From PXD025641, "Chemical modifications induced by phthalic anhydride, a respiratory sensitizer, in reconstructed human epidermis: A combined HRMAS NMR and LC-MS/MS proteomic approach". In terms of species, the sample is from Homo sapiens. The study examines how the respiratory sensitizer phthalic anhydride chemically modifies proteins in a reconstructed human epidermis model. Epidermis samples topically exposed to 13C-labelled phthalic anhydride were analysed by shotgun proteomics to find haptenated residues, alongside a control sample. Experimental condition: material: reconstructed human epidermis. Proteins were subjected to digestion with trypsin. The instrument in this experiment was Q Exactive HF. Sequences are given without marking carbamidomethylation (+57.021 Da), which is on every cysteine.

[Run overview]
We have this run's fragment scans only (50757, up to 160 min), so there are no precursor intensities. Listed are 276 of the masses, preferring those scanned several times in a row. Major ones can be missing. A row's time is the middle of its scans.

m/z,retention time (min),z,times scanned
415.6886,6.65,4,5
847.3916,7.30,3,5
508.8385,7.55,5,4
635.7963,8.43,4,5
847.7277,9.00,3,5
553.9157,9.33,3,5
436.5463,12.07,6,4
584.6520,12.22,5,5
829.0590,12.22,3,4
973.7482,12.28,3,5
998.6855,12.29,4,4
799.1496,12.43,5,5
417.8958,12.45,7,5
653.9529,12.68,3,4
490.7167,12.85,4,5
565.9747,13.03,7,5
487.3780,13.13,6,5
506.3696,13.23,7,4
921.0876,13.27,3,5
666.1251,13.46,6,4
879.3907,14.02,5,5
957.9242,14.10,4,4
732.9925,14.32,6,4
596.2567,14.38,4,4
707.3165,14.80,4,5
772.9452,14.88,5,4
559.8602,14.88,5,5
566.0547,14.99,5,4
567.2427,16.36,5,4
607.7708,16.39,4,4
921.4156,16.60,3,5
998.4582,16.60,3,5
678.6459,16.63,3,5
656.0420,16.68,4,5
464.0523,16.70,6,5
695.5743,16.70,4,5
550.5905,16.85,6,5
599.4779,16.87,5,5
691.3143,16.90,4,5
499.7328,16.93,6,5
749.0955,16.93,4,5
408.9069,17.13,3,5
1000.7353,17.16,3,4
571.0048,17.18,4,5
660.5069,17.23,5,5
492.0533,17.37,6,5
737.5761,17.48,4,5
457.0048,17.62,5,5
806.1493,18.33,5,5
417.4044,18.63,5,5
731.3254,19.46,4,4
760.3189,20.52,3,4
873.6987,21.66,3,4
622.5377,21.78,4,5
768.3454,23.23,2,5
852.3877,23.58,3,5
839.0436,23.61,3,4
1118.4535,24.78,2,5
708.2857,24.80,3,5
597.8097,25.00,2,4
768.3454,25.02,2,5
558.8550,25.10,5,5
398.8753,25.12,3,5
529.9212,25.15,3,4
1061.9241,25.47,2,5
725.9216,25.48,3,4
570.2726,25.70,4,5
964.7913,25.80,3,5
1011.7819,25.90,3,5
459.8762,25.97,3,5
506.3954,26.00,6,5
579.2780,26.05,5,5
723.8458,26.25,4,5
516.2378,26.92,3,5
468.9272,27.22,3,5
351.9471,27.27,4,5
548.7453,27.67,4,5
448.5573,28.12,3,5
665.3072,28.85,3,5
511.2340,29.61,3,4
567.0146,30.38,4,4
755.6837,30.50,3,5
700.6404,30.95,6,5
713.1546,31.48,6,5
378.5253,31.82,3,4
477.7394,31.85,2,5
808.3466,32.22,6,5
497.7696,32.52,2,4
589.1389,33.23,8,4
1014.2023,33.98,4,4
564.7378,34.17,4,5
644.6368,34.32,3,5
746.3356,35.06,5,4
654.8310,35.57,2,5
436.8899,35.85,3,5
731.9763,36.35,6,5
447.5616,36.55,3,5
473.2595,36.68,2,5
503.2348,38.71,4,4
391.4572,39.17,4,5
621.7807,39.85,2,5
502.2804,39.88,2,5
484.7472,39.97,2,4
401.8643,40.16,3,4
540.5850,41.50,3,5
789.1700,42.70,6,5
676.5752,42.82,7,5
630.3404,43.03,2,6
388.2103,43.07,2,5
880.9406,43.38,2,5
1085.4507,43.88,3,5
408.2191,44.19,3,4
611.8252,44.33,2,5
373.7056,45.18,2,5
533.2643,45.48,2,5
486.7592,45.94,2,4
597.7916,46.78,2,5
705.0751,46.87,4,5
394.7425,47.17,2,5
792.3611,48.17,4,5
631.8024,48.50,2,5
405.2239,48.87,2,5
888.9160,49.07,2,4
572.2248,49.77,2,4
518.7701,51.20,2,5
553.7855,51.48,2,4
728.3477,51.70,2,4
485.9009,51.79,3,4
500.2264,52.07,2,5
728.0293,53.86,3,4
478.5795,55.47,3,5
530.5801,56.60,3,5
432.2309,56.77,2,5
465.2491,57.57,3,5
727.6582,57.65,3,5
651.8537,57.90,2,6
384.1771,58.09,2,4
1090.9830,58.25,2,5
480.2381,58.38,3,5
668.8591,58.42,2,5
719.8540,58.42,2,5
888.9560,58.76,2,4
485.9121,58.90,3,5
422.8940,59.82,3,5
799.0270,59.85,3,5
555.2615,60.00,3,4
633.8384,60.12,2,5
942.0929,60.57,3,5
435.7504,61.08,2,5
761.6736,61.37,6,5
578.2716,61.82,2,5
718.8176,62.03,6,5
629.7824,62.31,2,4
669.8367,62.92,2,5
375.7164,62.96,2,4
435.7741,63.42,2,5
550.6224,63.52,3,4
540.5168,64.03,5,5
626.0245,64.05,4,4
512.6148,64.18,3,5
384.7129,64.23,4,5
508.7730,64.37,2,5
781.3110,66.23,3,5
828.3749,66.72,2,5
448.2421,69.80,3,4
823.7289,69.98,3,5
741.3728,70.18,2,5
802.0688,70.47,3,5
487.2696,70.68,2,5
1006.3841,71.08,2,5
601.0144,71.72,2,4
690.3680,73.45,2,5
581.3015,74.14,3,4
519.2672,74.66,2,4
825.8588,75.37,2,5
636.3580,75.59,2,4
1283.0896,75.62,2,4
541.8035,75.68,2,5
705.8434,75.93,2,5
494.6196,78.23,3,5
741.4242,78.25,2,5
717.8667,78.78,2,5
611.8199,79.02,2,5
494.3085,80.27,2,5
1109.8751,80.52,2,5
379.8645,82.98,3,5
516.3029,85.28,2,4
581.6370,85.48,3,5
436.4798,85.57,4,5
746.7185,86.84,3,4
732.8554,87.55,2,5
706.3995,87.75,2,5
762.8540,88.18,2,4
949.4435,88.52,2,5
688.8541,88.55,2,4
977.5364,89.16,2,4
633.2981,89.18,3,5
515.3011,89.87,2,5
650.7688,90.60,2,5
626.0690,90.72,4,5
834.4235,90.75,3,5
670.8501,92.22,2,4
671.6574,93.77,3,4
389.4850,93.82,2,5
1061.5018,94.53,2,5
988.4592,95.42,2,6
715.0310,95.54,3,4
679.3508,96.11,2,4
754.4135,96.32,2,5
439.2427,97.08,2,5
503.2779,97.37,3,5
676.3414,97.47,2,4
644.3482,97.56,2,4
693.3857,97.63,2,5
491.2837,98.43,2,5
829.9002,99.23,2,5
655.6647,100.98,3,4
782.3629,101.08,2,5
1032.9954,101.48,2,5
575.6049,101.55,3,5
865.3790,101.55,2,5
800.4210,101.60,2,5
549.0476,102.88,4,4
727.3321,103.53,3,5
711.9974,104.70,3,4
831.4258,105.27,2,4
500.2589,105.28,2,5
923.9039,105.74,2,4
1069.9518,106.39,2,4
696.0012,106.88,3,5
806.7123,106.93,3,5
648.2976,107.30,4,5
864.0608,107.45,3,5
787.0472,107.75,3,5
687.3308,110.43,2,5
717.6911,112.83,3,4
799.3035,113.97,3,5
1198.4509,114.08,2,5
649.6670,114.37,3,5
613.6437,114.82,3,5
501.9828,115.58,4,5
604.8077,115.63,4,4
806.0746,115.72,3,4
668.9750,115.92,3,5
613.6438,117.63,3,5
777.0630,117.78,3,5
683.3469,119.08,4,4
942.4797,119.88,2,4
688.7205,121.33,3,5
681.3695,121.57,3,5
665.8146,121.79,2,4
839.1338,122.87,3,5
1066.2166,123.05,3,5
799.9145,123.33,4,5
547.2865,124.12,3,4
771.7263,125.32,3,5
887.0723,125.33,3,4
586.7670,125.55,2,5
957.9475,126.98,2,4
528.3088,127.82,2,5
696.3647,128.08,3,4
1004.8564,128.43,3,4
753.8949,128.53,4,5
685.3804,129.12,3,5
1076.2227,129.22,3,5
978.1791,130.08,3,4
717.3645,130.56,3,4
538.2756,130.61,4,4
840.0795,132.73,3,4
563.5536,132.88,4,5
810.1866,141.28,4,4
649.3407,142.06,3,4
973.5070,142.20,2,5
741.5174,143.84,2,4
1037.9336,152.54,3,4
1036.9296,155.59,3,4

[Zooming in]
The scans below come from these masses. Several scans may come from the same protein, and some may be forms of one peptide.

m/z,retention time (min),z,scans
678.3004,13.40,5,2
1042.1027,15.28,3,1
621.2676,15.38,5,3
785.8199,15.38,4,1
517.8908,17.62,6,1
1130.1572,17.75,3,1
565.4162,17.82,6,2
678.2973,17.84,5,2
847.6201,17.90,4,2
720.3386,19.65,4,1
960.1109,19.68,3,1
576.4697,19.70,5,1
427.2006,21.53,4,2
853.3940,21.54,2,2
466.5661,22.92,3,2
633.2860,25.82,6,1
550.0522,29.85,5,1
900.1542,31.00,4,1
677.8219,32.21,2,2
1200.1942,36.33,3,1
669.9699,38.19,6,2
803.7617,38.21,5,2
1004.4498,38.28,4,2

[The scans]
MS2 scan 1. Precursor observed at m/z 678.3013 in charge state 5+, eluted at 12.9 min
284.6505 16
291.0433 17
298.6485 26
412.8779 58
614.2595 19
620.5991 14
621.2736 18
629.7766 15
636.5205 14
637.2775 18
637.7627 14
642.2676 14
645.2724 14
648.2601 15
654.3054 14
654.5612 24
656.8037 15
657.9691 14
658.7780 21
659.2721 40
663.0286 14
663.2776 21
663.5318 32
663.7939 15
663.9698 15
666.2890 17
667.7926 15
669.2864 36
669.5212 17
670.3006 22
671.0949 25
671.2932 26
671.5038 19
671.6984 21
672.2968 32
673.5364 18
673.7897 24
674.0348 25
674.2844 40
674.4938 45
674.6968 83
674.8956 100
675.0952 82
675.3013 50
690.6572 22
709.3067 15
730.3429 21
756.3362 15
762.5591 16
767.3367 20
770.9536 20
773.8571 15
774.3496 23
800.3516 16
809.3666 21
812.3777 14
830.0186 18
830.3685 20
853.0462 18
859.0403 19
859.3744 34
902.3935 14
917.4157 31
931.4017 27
Best candidate: QRSSHSESSDSEVHSEASPTHSGHTHSQAGSR picked at isotope +1
Chance of being right: 65%
Close rivals: another sequence or form (prob. 35%)
From: Filaggrin-2 (FLG2, Q5D862), if the peptide is right
What each peak is:
730.3429 y(14)++
773.8571 y(15)++
809.3666 y(16)++
917.4157 y(18)++
690.6572 y(20)+++
830.0186 y(24)+++
859.0403 y(25)+++
298.6485 b(5)++
812.3777 b(7)+
659.2721 b(12)++
614.2595 b(17)+++
709.3067 b(20)+++
666.2890 b(6)-NH3+
674.4938 precursor-H2O^5
674.6968 precursor-NH3^5
674.8956 precursor-NH3^5 M+1
675.0952 precursor-NH3^5 M+2
675.3013 precursor-NH3^5 M+3
859.3744 y(25)+++ M+1

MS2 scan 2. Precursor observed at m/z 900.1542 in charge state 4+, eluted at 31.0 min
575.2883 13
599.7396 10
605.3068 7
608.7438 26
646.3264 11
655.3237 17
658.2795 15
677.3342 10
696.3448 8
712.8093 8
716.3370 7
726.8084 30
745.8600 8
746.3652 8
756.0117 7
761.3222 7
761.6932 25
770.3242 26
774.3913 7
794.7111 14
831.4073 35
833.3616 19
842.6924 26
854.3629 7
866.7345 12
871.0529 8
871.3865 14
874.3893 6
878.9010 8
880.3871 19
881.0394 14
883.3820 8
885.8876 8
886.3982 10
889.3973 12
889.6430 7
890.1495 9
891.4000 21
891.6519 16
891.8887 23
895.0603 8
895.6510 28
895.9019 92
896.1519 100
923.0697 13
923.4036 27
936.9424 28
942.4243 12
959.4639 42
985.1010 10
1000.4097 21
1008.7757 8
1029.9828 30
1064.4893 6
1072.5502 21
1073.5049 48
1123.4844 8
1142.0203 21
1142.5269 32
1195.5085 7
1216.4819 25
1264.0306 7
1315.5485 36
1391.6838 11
Best candidate: RGSGHSESSDSEVHSWGSHTHSGHIQGQAGSQQR
Chance of being right: 90%
From: Filaggrin-2 (FLG2, Q5D862)
What each peak is:
575.2883 y(5)+
646.3264 y(6)+
774.3913 y(7)+
831.4073 y(8)+
959.4639 y(9)+
1072.5502 y(10)+
605.3068 y(11)++
677.3342 y(13)++
745.8600 y(14)++
936.9424 y(18)++
1029.9828 y(19)++
1073.5049 y(20)++
1142.0203 y(21)++
761.6932 y(21)+++
794.7111 y(22)+++
866.7345 y(24)+++
1000.4097 b(10)+
1216.4819 b(12)+
608.7438 b(12)++
1315.5485 b(13)+
658.2795 b(13)++
726.8084 b(14)++
770.3242 b(15)++
842.6924 b(24)+++
880.3871 b(25)+++
923.0697 b(26)+++
1064.4893 y(20)-H2O++
599.7396 b(12)-H2O++
761.3222 b(15)-H2O++
854.3629 b(16)-H2O++
895.6510 precursor-H2O++++
895.9019 precursor-NH3++++
746.3652 y(14)++ M+1
896.1519 precursor-NH3++++ M+1
923.4036 b(26)+++ M+1
1142.5269 y(21)++ M+1

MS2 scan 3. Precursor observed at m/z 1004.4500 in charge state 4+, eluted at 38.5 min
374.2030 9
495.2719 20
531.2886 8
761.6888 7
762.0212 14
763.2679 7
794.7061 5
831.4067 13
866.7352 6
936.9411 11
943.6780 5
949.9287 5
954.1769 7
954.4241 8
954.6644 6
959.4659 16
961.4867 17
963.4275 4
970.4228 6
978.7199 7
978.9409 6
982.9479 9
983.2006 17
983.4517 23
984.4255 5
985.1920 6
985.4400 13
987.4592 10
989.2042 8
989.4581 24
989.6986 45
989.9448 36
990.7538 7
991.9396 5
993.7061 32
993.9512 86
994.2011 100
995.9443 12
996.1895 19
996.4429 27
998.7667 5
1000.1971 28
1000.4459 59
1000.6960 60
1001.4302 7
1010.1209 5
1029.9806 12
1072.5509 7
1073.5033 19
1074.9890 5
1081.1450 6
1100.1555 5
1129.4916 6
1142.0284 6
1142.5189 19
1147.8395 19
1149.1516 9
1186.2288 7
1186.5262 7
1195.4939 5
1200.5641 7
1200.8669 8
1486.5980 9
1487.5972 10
Best candidate: TTGRRGSGHSESSDSEVHSWGSHTHSGHIQGQAGSQQR picked at isotope +2
Chance of being right: 90%
From: Filaggrin-2 (FLG2, Q5D862)
What each peak is:
831.4067 y(8)+
959.4659 y(9)+
1072.5509 y(10)+
936.9411 y(18)++
1029.9806 y(19)++
1073.5033 y(20)++
1142.0284 y(21)++
761.6888 y(21)+++
794.7061 y(22)+++
866.7352 y(24)+++
1147.8395 y(33)+++
762.0212 y(21)+++ M+1

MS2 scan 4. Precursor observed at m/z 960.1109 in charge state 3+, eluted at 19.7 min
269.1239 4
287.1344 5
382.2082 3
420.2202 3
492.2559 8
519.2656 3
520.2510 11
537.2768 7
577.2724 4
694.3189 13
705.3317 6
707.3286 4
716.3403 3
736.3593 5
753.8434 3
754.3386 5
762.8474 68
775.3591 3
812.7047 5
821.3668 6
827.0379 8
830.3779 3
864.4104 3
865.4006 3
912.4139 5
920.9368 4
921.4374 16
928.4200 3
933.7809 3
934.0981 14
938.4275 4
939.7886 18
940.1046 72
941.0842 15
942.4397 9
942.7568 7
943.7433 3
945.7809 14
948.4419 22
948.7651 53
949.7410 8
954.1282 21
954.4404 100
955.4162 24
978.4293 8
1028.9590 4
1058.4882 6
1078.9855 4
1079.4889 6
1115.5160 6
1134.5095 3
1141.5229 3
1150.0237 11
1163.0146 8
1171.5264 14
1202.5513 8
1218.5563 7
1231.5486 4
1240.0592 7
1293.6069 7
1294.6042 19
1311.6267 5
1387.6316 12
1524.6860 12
Best candidate: QGTIHGQTGDTTR(cit)HGQSGHGQSTQTGSR
Chance of being right: 90%
From: Filaggrin-2 (FLG2, Q5D862)
What each peak is:
420.2202 y(4)+
736.3593 y(7)+
864.4104 y(8)+
921.4374 y(9)+
1058.4882 y(10)+
1115.5160 y(11)+
1202.5513 y(12)+
1387.6316 y(14)+
694.3189 y(14)++
1524.6860 y(15)+
762.8474 y(15)++
942.4397 y(18)++
1078.9855 y(21)++
1171.5264 y(23)++
1240.0592 y(24)++
287.1344 b(3)+
537.2768 b(5)+
753.8434 y(15)-H2O++
754.3386 y(15)-NH3++
1134.5095 y(22)-NH3++
1163.0146 y(23)-NH3++
1231.5486 y(24)-NH3++
269.1239 b(3)-H2O+
382.2082 b(4)-H2O+
519.2656 b(5)-H2O+
520.2510 b(5)-NH3+
577.2724 b(6)-NH3+
705.3317 b(7)-NH3+
978.4293 b(10)-NH3+
830.3779 b(16)-NH3++
954.4404 precursor-NH3+++
1079.4889 y(21)++ M+1

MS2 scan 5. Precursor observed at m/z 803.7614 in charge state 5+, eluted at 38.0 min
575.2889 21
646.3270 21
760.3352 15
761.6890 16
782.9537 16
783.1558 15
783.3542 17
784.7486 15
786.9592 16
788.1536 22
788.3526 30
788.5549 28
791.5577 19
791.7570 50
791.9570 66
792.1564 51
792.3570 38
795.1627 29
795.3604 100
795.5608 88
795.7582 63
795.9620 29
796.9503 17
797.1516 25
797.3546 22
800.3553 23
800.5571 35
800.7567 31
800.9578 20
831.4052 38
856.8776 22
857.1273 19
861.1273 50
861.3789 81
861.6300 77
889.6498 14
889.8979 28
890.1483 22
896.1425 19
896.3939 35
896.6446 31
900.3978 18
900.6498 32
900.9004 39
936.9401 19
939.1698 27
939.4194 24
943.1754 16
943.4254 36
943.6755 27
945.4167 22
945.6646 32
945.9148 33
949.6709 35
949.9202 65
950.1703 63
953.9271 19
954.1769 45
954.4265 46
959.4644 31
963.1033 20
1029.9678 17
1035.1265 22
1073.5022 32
Best candidate: TTGRRGSGHSESSDSEVHSWGSHTHSGHIQGQAGSQQR picked at isotope +2
Chance of being right: 90%
From: Filaggrin-2 (FLG2, Q5D862)
What each peak is:
575.2889 y(5)+
646.3270 y(6)+
831.4052 y(8)+
959.4644 y(9)+
936.9401 y(18)++
1073.5022 y(20)++
761.6890 y(21)+++
963.1033 y(27)+++
1035.1265 y(29)+++
783.1558 y(37)^5
856.8776 b(17)-H2O++
783.3542 y(37)^5 M+1

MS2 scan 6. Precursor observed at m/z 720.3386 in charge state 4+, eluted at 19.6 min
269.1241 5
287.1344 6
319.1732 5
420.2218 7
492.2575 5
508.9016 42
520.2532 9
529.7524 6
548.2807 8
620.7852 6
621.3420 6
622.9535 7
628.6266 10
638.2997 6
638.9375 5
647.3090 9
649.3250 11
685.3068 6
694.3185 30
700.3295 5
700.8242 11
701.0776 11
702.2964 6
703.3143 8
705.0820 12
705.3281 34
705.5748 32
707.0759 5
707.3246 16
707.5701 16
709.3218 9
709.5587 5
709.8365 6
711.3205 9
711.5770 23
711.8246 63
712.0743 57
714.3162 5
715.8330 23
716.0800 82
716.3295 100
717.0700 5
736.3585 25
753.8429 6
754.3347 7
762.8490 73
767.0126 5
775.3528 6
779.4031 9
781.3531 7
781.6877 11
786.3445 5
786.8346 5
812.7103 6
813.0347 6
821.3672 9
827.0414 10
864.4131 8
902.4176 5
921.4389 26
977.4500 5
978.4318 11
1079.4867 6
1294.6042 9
Best candidate: QGTIHGQTGDTTRHGQSGHGQSTQTGSR picked at isotope +1
Chance of being right: 90%
From: Filaggrin-2 (FLG2, Q5D862)
What each peak is:
319.1732 y(3)+
420.2218 y(4)+
548.2807 y(5)+
649.3250 y(6)+
736.3585 y(7)+
864.4131 y(8)+
921.4389 y(9)+
529.7524 y(10)++
694.3185 y(14)++
762.8490 y(15)++
508.9016 y(15)+++
287.1344 b(3)+
685.3068 y(14)-H2O++
753.8429 y(15)-H2O++
754.3347 y(15)-NH3++
269.1241 b(3)-H2O+
520.2532 b(5)-NH3+
705.3281 b(7)-NH3+
977.4500 b(10)-H2O+
978.4318 b(10)-NH3+
1079.4867 b(11)-NH3+
715.8330 precursor-NH3++++
716.0800 precursor-NH3++++ M+1
716.3295 precursor-NH3++++ M+2

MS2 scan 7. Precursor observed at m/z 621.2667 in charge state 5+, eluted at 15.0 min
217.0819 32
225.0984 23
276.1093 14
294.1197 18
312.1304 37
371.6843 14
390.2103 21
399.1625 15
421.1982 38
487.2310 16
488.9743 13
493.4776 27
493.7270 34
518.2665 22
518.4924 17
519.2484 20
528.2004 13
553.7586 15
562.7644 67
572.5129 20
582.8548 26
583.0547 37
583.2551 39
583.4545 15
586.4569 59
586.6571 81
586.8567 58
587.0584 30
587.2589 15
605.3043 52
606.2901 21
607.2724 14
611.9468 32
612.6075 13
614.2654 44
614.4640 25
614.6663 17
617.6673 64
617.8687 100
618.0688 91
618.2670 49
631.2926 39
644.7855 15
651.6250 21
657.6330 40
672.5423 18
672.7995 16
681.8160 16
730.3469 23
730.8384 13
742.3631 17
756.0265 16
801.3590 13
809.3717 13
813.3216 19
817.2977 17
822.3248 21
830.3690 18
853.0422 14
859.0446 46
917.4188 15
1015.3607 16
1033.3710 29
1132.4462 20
Best candidate: SSHSESSDSEVHSEASPTHSGHTHSQAGSR
Chance of being right: 99%
From: Filaggrin-2 (FLG2, Q5D862)
What each peak is:
390.2103 y(4)+
518.2665 y(5)+
605.3043 y(6)+
742.3631 y(7)+
371.6843 y(7)++
519.2484 y(10)++
562.7644 y(11)++
631.2926 y(12)++
421.1982 y(12)+++
681.8160 y(13)++
730.3469 y(14)++
487.2310 y(14)+++
809.3717 y(16)++
917.4188 y(18)++
611.9468 y(18)+++
657.6330 y(19)+++
859.0446 y(25)+++
586.4569 y(28)^5
312.1304 b(3)+
399.1625 b(4)+
528.2004 b(5)+
817.2977 b(8)+
1033.3710 b(10)+
1132.4462 b(11)+
822.3248 b(16)++
553.7586 y(11)-H2O++
294.1197 b(3)-H2O+
1015.3607 b(10)-H2O+
813.3216 b(16)-H2O++
617.6673 precursor-H2O^5
617.8687 precursor-NH3^5
217.0819 internal SE
225.0984 internal SH
586.6571 y(28)^5 M+1
586.8567 y(28)^5 M+2
587.0584 y(28)^5 M+3
618.0688 precursor-NH3^5 M+1
618.2670 precursor-NH3^5 M+2

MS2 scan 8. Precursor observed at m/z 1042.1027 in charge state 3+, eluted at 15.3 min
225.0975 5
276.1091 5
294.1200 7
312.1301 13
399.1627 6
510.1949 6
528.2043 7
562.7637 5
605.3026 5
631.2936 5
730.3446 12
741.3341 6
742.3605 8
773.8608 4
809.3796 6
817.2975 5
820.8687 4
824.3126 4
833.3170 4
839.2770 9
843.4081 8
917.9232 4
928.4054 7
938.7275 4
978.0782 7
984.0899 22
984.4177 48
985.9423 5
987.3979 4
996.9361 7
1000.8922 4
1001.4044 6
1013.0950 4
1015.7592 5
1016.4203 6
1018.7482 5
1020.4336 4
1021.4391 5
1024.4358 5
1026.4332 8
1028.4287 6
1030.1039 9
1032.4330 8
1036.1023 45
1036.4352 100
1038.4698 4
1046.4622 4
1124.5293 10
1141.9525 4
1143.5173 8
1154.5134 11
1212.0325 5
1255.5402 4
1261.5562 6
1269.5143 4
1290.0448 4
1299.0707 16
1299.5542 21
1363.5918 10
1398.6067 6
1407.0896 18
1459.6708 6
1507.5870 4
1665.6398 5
Compared with scan 7, this peptide measures about 21.99 Da heavier. Recurring here: scan 7's b(5)+, b(8)+, y(6)+, y(7)+, y(11)++, y(12)++, y(14)++ and y(16)++. Moved by the same mass, divided by the ion's charge: scan 7's b(16)++ to 833.3170, y(18)++ to 928.4054.
Best candidate: SSHSESSDSEVHSEASPTHSGHTHSQAGSR, carrying a sodium ion in place of a proton (+21.982 Da) at an undetermined site
Chance of being right: 90%
From: Filaggrin-2 (FLG2, Q5D862)
What each peak is:
605.3026 y(6)+
742.3605 y(7)+
843.4081 y(8)+
1124.5293 y(11)+
562.7637 y(11)++
631.2936 y(12)++
1459.6708 y(14)+
730.3446 y(14)++
773.8608 y(15)++
809.3796 y(16)++
928.4054 y(18)++
996.9361 y(19)++
1046.4622 y(20)++
1154.5134 y(22)++
1212.0325 y(23)++
1255.5402 y(24)++
1299.0707 y(25)++
1363.5918 y(26)++
1407.0896 y(27)++
984.0899 y(28)+++
1013.0950 y(29)+++
312.1301 b(3)+
399.1627 b(4)+
528.2043 b(5)+
817.2975 b(8)+
1269.5143 b(12)+
1665.6398 b(16)+
833.3170 b(16)++
1000.8922 b(19)++
1290.0448 y(25)-H2O++
294.1200 b(3)-H2O+
510.1949 b(5)-H2O+
824.3126 b(16)-H2O++
1036.1023 precursor-H2O+++
1036.4352 precursor-NH3+++
225.0975 internal SH
984.4177 y(28)+++ M+1

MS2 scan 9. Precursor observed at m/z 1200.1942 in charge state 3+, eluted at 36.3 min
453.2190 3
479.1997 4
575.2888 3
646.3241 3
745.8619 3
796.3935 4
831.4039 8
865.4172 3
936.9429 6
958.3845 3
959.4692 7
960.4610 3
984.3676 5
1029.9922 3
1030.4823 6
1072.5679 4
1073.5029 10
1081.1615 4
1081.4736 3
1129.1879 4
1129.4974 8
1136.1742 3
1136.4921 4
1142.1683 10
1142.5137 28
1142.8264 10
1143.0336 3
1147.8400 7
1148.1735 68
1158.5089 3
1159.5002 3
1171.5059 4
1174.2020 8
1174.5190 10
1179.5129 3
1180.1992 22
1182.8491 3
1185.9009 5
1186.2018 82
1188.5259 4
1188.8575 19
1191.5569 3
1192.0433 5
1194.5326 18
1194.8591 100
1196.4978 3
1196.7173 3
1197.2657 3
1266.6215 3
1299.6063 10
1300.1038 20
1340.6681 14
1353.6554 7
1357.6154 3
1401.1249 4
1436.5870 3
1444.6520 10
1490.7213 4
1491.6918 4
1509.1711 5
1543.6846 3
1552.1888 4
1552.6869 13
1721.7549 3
Best candidate: RGSGHSESSDSEVHSWGSHTHSGHIQGQAGSQQR picked at isotope +1
Chance of being right: 90%
From: Filaggrin-2 (FLG2, Q5D862)
What each peak is:
575.2888 y(5)+
646.3241 y(6)+
831.4039 y(8)+
959.4692 y(9)+
1072.5679 y(10)+
1266.6215 y(12)+
1353.6554 y(13)+
1490.7213 y(14)+
745.8619 y(14)++
796.3935 y(15)++
936.9429 y(18)++
1029.9922 y(19)++
1073.5029 y(20)++
1191.5569 y(22)++
1299.6063 y(24)++
1552.1888 y(29)++
1147.8400 y(33)+++
1543.6846 y(29)-NH3++
1148.1735 y(33)+++ M+1
1300.1038 y(24)++ M+1
1552.6869 y(29)++ M+1

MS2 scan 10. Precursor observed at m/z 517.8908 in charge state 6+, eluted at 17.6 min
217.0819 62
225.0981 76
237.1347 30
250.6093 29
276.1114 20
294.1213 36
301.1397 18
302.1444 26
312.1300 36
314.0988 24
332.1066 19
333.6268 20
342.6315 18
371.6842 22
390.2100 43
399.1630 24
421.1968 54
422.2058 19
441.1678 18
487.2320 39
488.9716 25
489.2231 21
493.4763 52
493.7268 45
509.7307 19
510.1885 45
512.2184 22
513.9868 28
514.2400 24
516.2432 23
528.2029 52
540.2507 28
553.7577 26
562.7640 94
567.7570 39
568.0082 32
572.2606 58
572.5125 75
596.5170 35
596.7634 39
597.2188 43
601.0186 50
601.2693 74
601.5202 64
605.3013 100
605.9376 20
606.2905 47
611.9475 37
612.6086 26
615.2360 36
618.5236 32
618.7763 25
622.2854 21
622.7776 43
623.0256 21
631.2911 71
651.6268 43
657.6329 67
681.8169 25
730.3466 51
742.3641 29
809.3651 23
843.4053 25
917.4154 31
Same neutral mass as scan 7, at another charge, but 3 min later. Shared peaks include that scan's y(12)++, y(12)+++, y(13)++, y(14)++, y(14)+++, y(18)++, y(18)+++ and y(19)+++.
Best candidate: SSHSESSDSEVHSEASPTHSGHTHSQAGSR
Chance of being right: 99%
From: Filaggrin-2 (FLG2, Q5D862)
What each peak is:
390.2100 y(4)+
605.3013 y(6)+
742.3641 y(7)+
371.6842 y(7)++
843.4053 y(8)+
422.2058 y(8)++
562.7640 y(11)++
631.2911 y(12)++
421.1968 y(12)+++
681.8169 y(13)++
730.3466 y(14)++
487.2320 y(14)+++
516.2432 y(15)+++
917.4154 y(18)++
611.9475 y(18)+++
657.6329 y(19)+++
312.1300 b(3)+
399.1630 b(4)+
528.2029 b(5)+
615.2360 b(6)+
302.1444 y(3)-NH3+
553.7577 y(11)-H2O++
622.2854 y(12)-H2O++
622.7776 y(12)-NH3++
294.1213 b(3)-H2O+
510.1885 b(5)-H2O+
597.2188 b(6)-H2O+
342.6315 b(7)-H2O++
217.0819 internal SE
225.0981 internal SH
237.1347 internal VH
314.0988 internal DSE-H2O
332.1066 internal DSE

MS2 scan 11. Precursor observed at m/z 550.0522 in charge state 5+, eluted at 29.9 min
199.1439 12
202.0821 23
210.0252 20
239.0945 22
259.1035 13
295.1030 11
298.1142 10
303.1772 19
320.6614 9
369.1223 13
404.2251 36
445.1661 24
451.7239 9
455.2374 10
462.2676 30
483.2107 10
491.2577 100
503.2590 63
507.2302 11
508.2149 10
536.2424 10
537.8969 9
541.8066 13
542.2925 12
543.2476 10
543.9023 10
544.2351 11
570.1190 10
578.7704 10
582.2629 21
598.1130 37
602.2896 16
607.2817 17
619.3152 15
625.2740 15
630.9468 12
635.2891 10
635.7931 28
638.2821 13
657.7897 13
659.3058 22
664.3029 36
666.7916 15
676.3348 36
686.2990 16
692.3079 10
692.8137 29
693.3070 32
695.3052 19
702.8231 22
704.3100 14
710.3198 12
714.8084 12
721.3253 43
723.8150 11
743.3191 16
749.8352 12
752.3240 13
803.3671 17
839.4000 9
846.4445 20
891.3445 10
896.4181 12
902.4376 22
Best candidate: QGTTHGQTGDTTRHAHYGYGQSTQR picked at isotope +1
Chance of being right: 80%
Close rivals: QGTTHGQ(deam)TGDTTRHAHYGYGQSTQR (prob. 10%)
From: Filaggrin-2 (FLG2, Q5D862)
What each peak is (first sequence):
303.1772 y(2)+
404.2251 y(3)+
491.2577 y(4)+
619.3152 y(5)+
676.3348 y(6)+
839.4000 y(7)+
896.4181 y(8)+
702.8231 y(12)++
582.2629 b(6)+
710.3198 b(7)+
602.2896 y(5)-NH3+
659.3058 y(6)-NH3+
507.2302 b(5)-H2O+
508.2149 b(5)-NH3+
692.3079 b(7)-H2O+
483.2107 b(10)-H2O++
693.3070 b(7)-H2O+ M+1

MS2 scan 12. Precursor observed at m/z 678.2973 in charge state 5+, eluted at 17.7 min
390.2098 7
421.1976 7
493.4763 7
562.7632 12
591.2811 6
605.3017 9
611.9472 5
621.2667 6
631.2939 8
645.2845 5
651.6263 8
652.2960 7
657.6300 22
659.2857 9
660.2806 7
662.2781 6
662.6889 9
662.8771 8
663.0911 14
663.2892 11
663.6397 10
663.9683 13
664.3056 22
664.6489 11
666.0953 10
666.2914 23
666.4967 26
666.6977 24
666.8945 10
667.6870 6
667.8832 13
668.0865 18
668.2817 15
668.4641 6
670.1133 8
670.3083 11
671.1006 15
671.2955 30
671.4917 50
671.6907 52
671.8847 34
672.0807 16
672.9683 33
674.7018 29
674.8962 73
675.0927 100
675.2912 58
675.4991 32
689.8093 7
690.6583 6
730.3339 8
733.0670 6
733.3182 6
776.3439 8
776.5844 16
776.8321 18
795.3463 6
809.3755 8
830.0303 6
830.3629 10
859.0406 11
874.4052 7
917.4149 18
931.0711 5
Best candidate: QRSSHSESSDSEVHSEASPTHSGHTHSQAGSR picked at isotope +1
Chance of being right: 45%
Close rivals: Q(deam)RSSHSESSDSEVHSEASPTHSGHTHSQAGSR (prob. 40%)
From: Filaggrin-2 (FLG2, Q5D862)
What each peak is (first sequence):
390.2098 y(4)+
605.3017 y(6)+
562.7632 y(11)++
631.2939 y(12)++
421.1976 y(12)+++
730.3339 y(14)++
809.3755 y(16)++
917.4149 y(18)++
611.9472 y(18)+++
657.6300 y(19)+++
690.6583 y(20)+++
830.0303 y(24)+++
859.0406 y(25)+++
931.0711 y(27)+++
621.2667 y(30)^5
666.2914 b(6)-NH3+
795.3463 b(7)-NH3+
674.7018 precursor-NH3^5
674.8962 precursor-NH3^5 M+1
675.0927 precursor-NH3^5 M+2
675.2912 precursor-NH3^5 M+3
830.3629 y(24)+++ M+1

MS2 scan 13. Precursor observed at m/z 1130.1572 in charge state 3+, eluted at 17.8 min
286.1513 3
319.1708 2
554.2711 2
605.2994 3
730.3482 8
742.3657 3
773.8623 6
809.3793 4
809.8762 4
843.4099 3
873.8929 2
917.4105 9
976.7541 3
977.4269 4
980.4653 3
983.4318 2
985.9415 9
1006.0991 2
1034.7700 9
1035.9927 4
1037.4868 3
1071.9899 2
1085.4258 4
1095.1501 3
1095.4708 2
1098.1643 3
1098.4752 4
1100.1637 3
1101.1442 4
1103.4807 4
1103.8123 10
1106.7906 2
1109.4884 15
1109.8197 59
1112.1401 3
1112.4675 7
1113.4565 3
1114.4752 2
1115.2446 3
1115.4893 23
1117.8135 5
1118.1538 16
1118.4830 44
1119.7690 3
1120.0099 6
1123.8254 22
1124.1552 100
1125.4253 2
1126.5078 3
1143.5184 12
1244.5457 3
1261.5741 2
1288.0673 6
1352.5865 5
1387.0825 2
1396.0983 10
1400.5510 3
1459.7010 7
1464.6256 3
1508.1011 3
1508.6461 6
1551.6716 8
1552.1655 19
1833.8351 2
Best candidate: Q(deam)RSSHSESSDSEVHSEASPTHSGHTHSQAGSR picked at isotope +1
Chance of being right: 90%
From: Filaggrin-2 (FLG2, Q5D862)
What each peak is:
319.1708 y(3)+
605.2994 y(6)+
742.3657 y(7)+
843.4099 y(8)+
980.4653 y(9)+
1037.4868 y(10)+
1261.5741 y(12)+
1459.7010 y(14)+
730.3482 y(14)++
773.8623 y(15)++
809.3793 y(16)++
873.8929 y(17)++
1833.8351 y(18)+
917.4105 y(18)++
985.9415 y(19)++
1143.5184 y(22)++
1244.5457 y(24)++
1288.0673 y(25)++
1352.5865 y(26)++
1396.0983 y(27)++
1464.6256 y(28)++
1551.6716 y(30)++
1034.7700 y(30)+++
286.1513 b(2)+
977.4269 y(19)-NH3++
1387.0825 y(27)-H2O++
1085.4258 b(10)-NH3+
1400.5510 b(13)-NH3+
1123.8254 precursor-H2O+++
1124.1552 precursor-NH3+++
809.8762 y(16)++ M+1
1552.1655 y(30)++ M+1

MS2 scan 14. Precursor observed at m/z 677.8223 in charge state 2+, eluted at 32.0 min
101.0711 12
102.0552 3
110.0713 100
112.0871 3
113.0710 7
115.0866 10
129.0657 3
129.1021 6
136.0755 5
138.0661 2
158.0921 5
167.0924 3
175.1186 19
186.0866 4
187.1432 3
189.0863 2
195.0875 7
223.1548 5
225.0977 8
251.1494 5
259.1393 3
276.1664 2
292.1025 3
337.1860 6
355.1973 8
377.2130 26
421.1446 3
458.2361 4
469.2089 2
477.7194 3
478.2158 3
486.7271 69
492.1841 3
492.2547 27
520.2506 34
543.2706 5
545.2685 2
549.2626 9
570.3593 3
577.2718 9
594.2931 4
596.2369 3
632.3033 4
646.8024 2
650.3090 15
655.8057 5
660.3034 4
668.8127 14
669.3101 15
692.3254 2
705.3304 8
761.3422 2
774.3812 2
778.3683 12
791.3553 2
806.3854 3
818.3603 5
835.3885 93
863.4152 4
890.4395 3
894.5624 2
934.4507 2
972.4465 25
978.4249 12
Best candidate: (pyro)-QGTIHGQTGDTTR
Chance of being right: 99%
From: Filaggrin-2 (FLG2, Q5D862)
What each peak is:
175.1186 y(1)+
276.1664 y(2)+
377.2130 y(3)+
549.2626 y(5)+
650.3090 y(6)+
778.3683 y(7)+
835.3885 y(8)+
972.4465 y(9)+
486.7271 y(9)++
543.2706 y(10)++
520.2506 b(5)+
577.2718 b(6)+
705.3304 b(7)+
806.3854 b(8)+
978.4249 b(10)+
158.0921 y(1)-NH3+
259.1393 y(2)-NH3+
632.3033 y(6)-H2O+
761.3422 y(7)-NH3+
818.3603 y(8)-NH3+
477.7194 y(9)-H2O++
478.2158 y(9)-NH3++
492.2547 a(5)+
668.8127 precursor-H2O++
669.3101 precursor-NH3++
167.0924 internal HG-CO
186.0866 internal GQ
195.0875 internal HG
223.1548 internal IH-CO
251.1494 internal IH
101.0711 imm. Q
110.0713 imm. H
112.0871 imm. R-NH3

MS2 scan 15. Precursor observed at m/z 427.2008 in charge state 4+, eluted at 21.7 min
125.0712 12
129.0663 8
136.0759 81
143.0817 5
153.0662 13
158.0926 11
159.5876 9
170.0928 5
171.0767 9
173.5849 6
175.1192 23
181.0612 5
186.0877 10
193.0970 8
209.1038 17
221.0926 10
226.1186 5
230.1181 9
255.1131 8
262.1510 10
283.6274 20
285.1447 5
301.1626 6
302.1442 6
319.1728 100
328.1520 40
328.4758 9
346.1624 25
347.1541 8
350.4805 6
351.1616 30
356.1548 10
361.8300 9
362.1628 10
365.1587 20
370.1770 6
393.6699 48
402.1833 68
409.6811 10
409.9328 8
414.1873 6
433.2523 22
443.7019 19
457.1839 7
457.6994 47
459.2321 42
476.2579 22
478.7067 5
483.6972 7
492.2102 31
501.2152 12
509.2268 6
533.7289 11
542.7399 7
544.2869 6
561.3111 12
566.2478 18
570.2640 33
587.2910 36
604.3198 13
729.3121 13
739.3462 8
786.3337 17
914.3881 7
Best candidate: HAHYGYGQSTQ(deam)RGSR
Chance of being right: 85%
Close rivals: another sequence or form (prob. 15%)
From: Filaggrin-2 (FLG2, Q5D862)
What each peak is:
175.1192 y(1)+
262.1510 y(2)+
319.1728 y(3)+
604.3198 y(5)+
209.1038 b(2)+
346.1624 b(3)+
173.5849 b(3)++
509.2268 b(4)+
566.2478 b(5)+
283.6274 b(5)++
729.3121 b(6)+
365.1587 b(6)++
786.3337 b(7)+
393.6699 b(7)++
914.3881 b(8)+
457.6994 b(8)++
501.2152 b(9)++
158.0926 y(1)-NH3+
301.1626 y(3)-H2O+
302.1442 y(3)-NH3+
587.2910 y(5)-NH3+
328.1520 b(3)-H2O+
356.1548 b(6)-H2O++
492.2102 b(9)-H2O++
186.0877 internal GQ
193.0970 internal YG-CO
221.0926 internal YG
136.0759 imm. Y

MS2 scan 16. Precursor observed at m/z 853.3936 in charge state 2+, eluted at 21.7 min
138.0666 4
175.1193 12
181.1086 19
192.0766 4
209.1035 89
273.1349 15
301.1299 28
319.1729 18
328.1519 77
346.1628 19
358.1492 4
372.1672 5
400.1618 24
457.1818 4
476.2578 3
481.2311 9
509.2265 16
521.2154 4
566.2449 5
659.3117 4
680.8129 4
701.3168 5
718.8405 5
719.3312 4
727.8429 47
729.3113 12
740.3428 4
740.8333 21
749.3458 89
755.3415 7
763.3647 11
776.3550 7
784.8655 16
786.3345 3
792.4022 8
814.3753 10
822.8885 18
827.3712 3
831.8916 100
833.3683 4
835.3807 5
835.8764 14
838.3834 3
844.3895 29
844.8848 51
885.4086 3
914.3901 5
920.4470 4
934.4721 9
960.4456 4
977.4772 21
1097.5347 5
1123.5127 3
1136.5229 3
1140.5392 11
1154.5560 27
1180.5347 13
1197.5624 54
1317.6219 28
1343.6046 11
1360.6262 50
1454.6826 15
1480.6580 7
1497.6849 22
Same neutral mass as scan 15, in a different charge state and at about the same time. A modification may sit on another residue here, which would move the fragments between the two sites. Recurring here: scan 15's b(3)+, b(4)+, b(5)+, b(6)+, b(7)+, b(8)+, y(1)+ and y(3)+.
Best candidate: HAHYGYGQSTQR(cit)GSR
Chance of being right: 85%
Close rivals: another sequence or form (prob. 15%)
From: Filaggrin-2 (FLG2, Q5D862)
What each peak is:
175.1193 y(1)+
319.1729 y(3)+
476.2578 y(4)+
792.4022 y(7)+
920.4470 y(8)+
977.4772 y(9)+
1140.5392 y(10)+
1197.5624 y(11)+
1360.6262 y(12)+
680.8129 y(12)++
1497.6849 y(13)+
749.3458 y(13)++
784.8655 y(14)++
209.1035 b(2)+
346.1628 b(3)+
509.2265 b(4)+
566.2449 b(5)+
729.3113 b(6)+
786.3345 b(7)+
914.3901 b(8)+
960.4456 y(9)-NH3+
1123.5127 y(10)-NH3+
1180.5347 y(11)-NH3+
1343.6046 y(12)-NH3+
1480.6580 y(13)-NH3+
740.3428 y(13)-H2O++
740.8333 y(13)-NH3++
776.3550 y(14)-NH3++
328.1519 b(3)-H2O+
181.1086 a(2)+
481.2311 a(4)+
701.3168 a(6)+
844.3895 precursor-H2O++
844.8848 precursor-NH3++
273.1349 internal HY-CO
301.1299 internal HY
358.1492 internal HYG
372.1672 internal AHY
521.2154 internal HYGY

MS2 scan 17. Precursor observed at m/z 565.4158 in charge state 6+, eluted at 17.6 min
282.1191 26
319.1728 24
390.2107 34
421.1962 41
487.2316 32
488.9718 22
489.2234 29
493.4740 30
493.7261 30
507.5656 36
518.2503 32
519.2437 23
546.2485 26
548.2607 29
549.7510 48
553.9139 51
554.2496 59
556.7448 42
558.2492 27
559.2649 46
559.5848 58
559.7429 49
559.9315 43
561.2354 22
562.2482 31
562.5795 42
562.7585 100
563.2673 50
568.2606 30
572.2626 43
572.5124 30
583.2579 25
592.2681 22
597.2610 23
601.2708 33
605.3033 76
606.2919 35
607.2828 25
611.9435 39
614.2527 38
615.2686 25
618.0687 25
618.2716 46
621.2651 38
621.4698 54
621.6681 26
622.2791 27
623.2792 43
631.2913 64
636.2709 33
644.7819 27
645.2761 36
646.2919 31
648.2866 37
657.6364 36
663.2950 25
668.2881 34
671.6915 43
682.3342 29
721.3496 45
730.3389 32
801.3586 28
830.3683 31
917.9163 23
Best candidate: QRSSHSESSDSEVHSEASPTHSGHTHSQAGSR picked at isotope +1
Chance of being right: 45%
Close rivals: Q(deam)RSSHSESSDSEVHSEASPTHSGHTHSQAGSR (prob. 35%); another sequence or form (prob. 20%)
From: Filaggrin-2 (FLG2, Q5D862)
What each peak is (first sequence):
319.1728 y(3)+
390.2107 y(4)+
605.3033 y(6)+
519.2437 y(10)++
562.7585 y(11)++
631.2913 y(12)++
421.1962 y(12)+++
730.3389 y(14)++
487.2316 y(14)+++
611.9435 y(18)+++
657.6364 y(19)+++
493.7261 b(9)++
614.2527 b(17)+++
554.2496 y(11)-NH3++
622.2791 y(12)-H2O++
721.3496 y(14)-H2O++
562.2482 precursor-H2O^6
282.1191 internal HSG

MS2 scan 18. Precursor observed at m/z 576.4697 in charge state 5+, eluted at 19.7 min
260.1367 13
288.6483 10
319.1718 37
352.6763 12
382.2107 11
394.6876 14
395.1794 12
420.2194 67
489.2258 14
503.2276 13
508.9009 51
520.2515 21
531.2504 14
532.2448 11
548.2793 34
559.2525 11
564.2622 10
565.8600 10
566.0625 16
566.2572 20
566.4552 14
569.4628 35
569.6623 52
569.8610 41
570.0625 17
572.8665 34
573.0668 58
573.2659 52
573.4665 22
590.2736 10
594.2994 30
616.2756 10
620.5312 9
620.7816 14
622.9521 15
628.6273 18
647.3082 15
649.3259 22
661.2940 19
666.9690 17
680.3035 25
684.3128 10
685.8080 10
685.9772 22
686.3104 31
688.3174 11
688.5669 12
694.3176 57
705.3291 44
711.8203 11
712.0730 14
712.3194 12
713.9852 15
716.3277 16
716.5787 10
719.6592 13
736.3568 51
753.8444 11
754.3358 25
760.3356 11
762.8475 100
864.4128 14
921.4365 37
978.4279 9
Same neutral mass as scan 4, in a different charge state and at about the same time. Recurring here: that scan's y(4)+, y(7)+, y(8)+, y(9)+, y(14)++ and y(15)++.
Best candidate: QGTIHGQTGDTTR(cit)HGQSGHGQSTQTGSR
Chance of being right: 75%
Close rivals: QGTIHGQTGDTTRHGQSGHGQSTQTGSR picked at isotope +1 (prob. 10%); another sequence or form (prob. 15%)
From: Filaggrin-2 (FLG2, Q5D862)
What each peak is (first sequence):
319.1718 y(3)+
420.2194 y(4)+
548.2793 y(5)+
649.3259 y(6)+
736.3568 y(7)+
864.4128 y(8)+
921.4365 y(9)+
694.3176 y(14)++
762.8475 y(15)++
508.9009 y(15)+++
628.6273 y(18)+++
666.9690 y(19)+++
685.9772 y(20)+++
719.6592 y(21)+++
594.2994 b(6)+
531.2504 y(5)-NH3+
685.8080 y(14)-NH3++
753.8444 y(15)-H2O++
754.3358 y(15)-NH3++
382.2107 b(4)-H2O+
520.2515 b(5)-NH3+
260.1367 b(5)-H2O++
288.6483 b(6)-H2O++
705.3291 b(7)-NH3+
352.6763 b(7)-H2O++
978.4279 b(10)-NH3+
489.2258 b(10)-H2O++
590.2736 b(12)-H2O++
572.8665 precursor-H2O^5
573.0668 precursor-NH3^5
573.2659 precursor-NH3^5 M+1
573.4665 precursor-NH3^5 M+2
686.3104 y(20)+++ M+1

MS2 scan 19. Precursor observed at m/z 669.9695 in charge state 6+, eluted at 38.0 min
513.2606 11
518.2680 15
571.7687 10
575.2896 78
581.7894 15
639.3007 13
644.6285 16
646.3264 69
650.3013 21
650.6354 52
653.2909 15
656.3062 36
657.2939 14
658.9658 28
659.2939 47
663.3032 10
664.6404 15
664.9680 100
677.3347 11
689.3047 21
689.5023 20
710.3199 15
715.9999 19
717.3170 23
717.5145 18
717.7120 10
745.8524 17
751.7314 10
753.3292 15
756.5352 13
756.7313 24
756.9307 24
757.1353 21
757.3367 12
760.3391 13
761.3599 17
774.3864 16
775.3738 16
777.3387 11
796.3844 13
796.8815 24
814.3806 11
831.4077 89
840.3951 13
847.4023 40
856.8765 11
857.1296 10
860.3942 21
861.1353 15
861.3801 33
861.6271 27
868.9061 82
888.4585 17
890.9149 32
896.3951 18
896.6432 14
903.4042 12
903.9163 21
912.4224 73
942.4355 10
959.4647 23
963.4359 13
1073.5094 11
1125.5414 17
Best candidate: TTGRRGSGHSESSDSEVHSWGSHTHSGHIQGQAGSQQR picked at isotope +2
Chance of being right: 90%
From: Filaggrin-2 (FLG2, Q5D862)
What each peak is:
518.2680 y(4)+
575.2896 y(5)+
646.3264 y(6)+
774.3864 y(7)+
831.4077 y(8)+
959.4647 y(9)+
677.3347 y(13)++
796.3844 y(15)++
1073.5094 y(20)++
715.9999 y(20)+++
814.3806 y(8)-NH3+
942.4355 y(9)-NH3+
856.8765 b(17)-H2O++
796.8815 y(15)++ M+1

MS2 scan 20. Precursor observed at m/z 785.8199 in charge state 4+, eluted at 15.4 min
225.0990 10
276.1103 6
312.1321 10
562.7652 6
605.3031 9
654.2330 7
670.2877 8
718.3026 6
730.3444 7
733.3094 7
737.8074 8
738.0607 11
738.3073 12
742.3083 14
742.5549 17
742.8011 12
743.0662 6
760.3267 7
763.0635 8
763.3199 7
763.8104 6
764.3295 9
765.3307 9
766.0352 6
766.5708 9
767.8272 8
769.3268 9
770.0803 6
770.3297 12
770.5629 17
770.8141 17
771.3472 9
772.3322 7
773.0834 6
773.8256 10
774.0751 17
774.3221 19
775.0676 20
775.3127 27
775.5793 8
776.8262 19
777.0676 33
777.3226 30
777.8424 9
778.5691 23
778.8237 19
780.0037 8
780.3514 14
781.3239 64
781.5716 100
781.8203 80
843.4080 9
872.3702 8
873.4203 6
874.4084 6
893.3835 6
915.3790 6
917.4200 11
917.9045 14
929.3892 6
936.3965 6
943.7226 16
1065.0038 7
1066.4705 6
Best candidate: SSHSESSDSEVHSEASPTHSGHTHSQAGSR plus a calcium ion in place of two protons (+37.947 Da), site not determined
Chance of being right: 40%
Close rivals: another sequence or form (prob. 60%)
From: Filaggrin-2 (FLG2, Q5D862), if the peptide is right
What each peak is:
605.3031 y(6)+
843.4080 y(8)+
562.7652 y(11)++
730.3444 y(14)++
917.4200 y(18)++
943.7226 y(27)+++
742.3083 y(28)++++
312.1321 b(3)+
654.2330 b(12)++
781.3239 precursor-H2O++++
781.5716 precursor-NH3++++
742.5549 y(28)++++ M+1
742.8011 y(28)++++ M+2
781.8203 precursor-NH3++++ M+1

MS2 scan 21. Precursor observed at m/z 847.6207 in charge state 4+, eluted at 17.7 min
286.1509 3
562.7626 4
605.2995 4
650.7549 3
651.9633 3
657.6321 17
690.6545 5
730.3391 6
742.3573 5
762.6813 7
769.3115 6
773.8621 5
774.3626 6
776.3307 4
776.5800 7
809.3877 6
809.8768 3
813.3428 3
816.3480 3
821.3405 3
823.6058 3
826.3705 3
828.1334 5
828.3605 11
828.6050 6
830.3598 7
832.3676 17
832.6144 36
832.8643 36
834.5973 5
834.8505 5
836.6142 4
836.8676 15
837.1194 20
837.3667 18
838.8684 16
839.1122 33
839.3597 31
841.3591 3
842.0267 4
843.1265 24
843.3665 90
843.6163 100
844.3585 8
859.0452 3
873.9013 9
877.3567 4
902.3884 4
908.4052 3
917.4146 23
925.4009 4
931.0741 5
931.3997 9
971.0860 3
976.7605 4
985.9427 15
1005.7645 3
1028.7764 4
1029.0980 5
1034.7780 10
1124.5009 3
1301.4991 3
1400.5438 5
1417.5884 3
Relative to scan 10, this peptide measures about 285.15 Da heavier. The peaks in common include that scan's y(6)+, y(7)+, y(11)++, y(14)++, y(18)++ and y(19)+++. Shifted by that mass, divided by the ion's charge: that scan's b(5)+ to 813.3428 (b(7)+ here), y(12)++ to 773.8621 (y(15)++ here).
Best candidate: QR(cit)SSHSESSDSEVHSEASPTHSGHTHSQAGSR
Chance of being right: 90%
Close rivals: Q(deam)RSSHSESSDSEVHSEASPTHSGHTHSQAGSR (prob. 5%)
From: Filaggrin-2 (FLG2, Q5D862)
What each peak is (first sequence):
605.2995 y(6)+
742.3573 y(7)+
562.7626 y(11)++
730.3391 y(14)++
773.8621 y(15)++
809.3877 y(16)++
873.9013 y(17)++
917.4146 y(18)++
985.9427 y(19)++
657.6321 y(19)+++
690.6545 y(20)+++
762.6813 y(22)+++
859.0452 y(25)+++
931.0741 y(27)+++
976.7605 y(28)+++
1005.7645 y(29)+++
1034.7780 y(30)+++
776.3307 y(30)++++
286.1509 b(2)+
813.3428 b(7)+
1417.5884 b(13)+
821.3405 b(15)++
826.3705 y(8)-NH3+
908.4052 y(18)-H2O++
1301.4991 b(12)-NH3+
650.7549 b(12)-H2O++
1400.5438 b(13)-NH3+
769.3115 b(14)-NH3++
877.3567 b(16)-NH3++
843.1265 precursor-H2O++++
843.3665 precursor-NH3++++
774.3626 y(15)++ M+1
776.5800 y(30)++++ M+1
843.6163 precursor-NH3++++ M+1

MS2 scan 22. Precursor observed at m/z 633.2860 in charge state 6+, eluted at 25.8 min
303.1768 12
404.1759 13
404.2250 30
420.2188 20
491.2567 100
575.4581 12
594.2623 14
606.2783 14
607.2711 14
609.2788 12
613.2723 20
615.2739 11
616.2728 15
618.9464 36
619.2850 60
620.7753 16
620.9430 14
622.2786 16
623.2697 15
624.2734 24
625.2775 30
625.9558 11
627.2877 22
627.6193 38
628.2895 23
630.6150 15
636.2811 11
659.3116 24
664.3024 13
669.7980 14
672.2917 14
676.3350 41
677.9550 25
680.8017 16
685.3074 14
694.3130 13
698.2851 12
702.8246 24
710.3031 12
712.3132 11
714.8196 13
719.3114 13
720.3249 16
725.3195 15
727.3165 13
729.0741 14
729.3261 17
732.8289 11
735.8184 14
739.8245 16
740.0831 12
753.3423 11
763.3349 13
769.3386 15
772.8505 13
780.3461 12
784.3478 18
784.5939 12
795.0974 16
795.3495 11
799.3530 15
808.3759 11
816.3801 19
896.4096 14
Best candidate: HGQSGSSGHGRQ(deam)GTTHGQTGDTTRHAHYGYGQSTQR picked at isotope +1
Chance of being right: 20%
Close rivals: HGQSGSSGHGRQGTTHGQ(deam)TGDTTRHAHYGYGQSTQR picked at isotope +1 (prob. 20%); HGQSGSSGHGRQGTTHGQTGDTTRHAHYGYGQSTQR picked at isotope +2 (prob. 15%); another sequence or form (prob. 45%)
From: Filaggrin-2 (FLG2, Q5D862), if the peptide is right
What each peak is (first sequence):
303.1768 y(2)+
404.2250 y(3)+
491.2567 y(4)+
676.3350 y(6)+
702.8246 y(12)++
698.2851 b(8)+
677.9550 b(21)+++
659.3116 y(6)-NH3+
694.3130 y(12)-NH3++
710.3031 b(15)-NH3++

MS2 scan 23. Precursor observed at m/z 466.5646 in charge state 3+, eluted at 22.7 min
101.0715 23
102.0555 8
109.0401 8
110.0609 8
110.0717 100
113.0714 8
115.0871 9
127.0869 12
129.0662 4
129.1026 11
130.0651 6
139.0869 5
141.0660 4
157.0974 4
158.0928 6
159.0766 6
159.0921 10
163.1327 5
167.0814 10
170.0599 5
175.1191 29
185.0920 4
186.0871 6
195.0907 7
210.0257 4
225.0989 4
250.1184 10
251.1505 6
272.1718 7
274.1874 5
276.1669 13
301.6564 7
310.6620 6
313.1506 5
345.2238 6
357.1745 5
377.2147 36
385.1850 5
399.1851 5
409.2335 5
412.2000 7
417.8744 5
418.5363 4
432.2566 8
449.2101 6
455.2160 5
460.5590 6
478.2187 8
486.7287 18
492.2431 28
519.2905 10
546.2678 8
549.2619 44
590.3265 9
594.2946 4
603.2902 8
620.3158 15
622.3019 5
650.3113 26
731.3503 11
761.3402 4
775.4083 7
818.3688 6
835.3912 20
Relative to scan 14, this peptide measures about 43.04 Da heavier. Recurring here: scan 14's y(1)+, y(2)+, y(3)+, y(5)+, y(6)+, y(8)+ and y(9)++. Shifted by that mass: scan 14's b(6)+ to 620.3158.
Best candidate: (+26)-QGTIHGQTGDTTR
Chance of being right: 85%
Close rivals: another sequence or form (prob. 15%)
From: Filaggrin-2 (FLG2, Q5D862)
What each peak is:
175.1191 y(1)+
276.1669 y(2)+
377.2147 y(3)+
492.2431 y(4)+
549.2619 y(5)+
650.3113 y(6)+
835.3912 y(8)+
486.7287 y(9)++
622.3019 y(12)++
313.1506 b(3)+
620.3158 b(6)+
310.6620 b(6)++
158.0928 y(1)-NH3+
761.3402 y(7)-NH3+
818.3688 y(8)-NH3+
478.2187 y(9)-NH3++
546.2678 b(5)-NH3+
603.2902 b(6)-NH3+
301.6564 b(6)-H2O++
731.3503 b(7)-NH3+
127.0869 a(1)+
460.5590 precursor-H2O+++
141.0660 internal GT-H2O
159.0766 internal GT
186.0871 internal GQ
251.1505 internal IH
101.0715 imm. Q
110.0717 imm. H

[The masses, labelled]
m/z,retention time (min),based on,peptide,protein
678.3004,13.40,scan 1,QRSSHSESSDSEVHSEASPTHSGHTHSQAGSR picked at isotope +1 (uncertain),"FLG2, if the peptide is right"
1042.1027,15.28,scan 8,SSHSESSDSEVHSEASPTHSGHTHSQAGSR with a sodium ion in place of a proton (+21.982 Da) (unlocalised),FLG2
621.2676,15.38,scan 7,SSHSESSDSEVHSEASPTHSGHTHSQAGSR,FLG2
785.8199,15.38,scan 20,"SSHSESSDSEVHSEASPTHSGHTHSQAGSR, carrying a calcium ion in place of two protons (+37.947 Da) at an undetermined site (only a guess)","FLG2, if the peptide is right"
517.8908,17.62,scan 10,SSHSESSDSEVHSEASPTHSGHTHSQAGSR,FLG2
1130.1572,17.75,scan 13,Q(deam)RSSHSESSDSEVHSEASPTHSGHTHSQAGSR picked at isotope +1,FLG2
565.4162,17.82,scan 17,QRSSHSESSDSEVHSEASPTHSGHTHSQAGSR picked at isotope +1 (uncertain),FLG2
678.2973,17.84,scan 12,QRSSHSESSDSEVHSEASPTHSGHTHSQAGSR picked at isotope +1 (uncertain),FLG2
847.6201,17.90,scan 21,QR(cit)SSHSESSDSEVHSEASPTHSGHTHSQAGSR (site uncertain),FLG2
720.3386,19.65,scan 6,QGTIHGQTGDTTRHGQSGHGQSTQTGSR picked at isotope +1,FLG2
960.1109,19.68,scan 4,QGTIHGQTGDTTR(cit)HGQSGHGQSTQTGSR,FLG2
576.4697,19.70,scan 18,QGTIHGQTGDTTR(cit)HGQSGHGQSTQTGSR (uncertain),FLG2
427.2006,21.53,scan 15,HAHYGYGQSTQ(deam)RGSR,FLG2
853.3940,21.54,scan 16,HAHYGYGQSTQR(cit)GSR,FLG2
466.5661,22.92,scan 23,(+26)-QGTIHGQTGDTTR,FLG2
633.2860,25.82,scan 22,HGQSGSSGHGRQ(deam)GTTHGQTGDTTRHAHYGYGQSTQR picked at isotope +1 (only a guess),"FLG2, if the peptide is right"
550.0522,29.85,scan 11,QGTTHGQTGDTTRHAHYGYGQSTQR picked at isotope +1 (uncertain),FLG2
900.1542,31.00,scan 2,RGSGHSESSDSEVHSWGSHTHSGHIQGQAGSQQR,FLG2
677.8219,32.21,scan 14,(pyro)-QGTIHGQTGDTTR,FLG2
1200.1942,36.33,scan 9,RGSGHSESSDSEVHSWGSHTHSGHIQGQAGSQQR picked at isotope +1,FLG2
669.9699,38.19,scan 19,TTGRRGSGHSESSDSEVHSWGSHTHSGHIQGQAGSQQR picked at isotope +2,FLG2
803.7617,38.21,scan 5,TTGRRGSGHSESSDSEVHSWGSHTHSGHIQGQAGSQQR picked at isotope +2,FLG2
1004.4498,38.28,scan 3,TTGRRGSGHSESSDSEVHSWGSHTHSGHIQGQAGSQQR picked at isotope +2,FLG2

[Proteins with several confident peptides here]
- Scans 2, 3, 4, 5, 6, 7, 8, 9, 10, 11, 12, 13, 14, 15, 16, 17, 18, 19, 21 and 23: 8 peptides of Filaggrin-2 (FLG2, Q5D862). These scans cover residues 2144-2171, 2176-2207 and 2219-2284 of its 2391 residues. Scans 1, 20 and 22 may belong here too.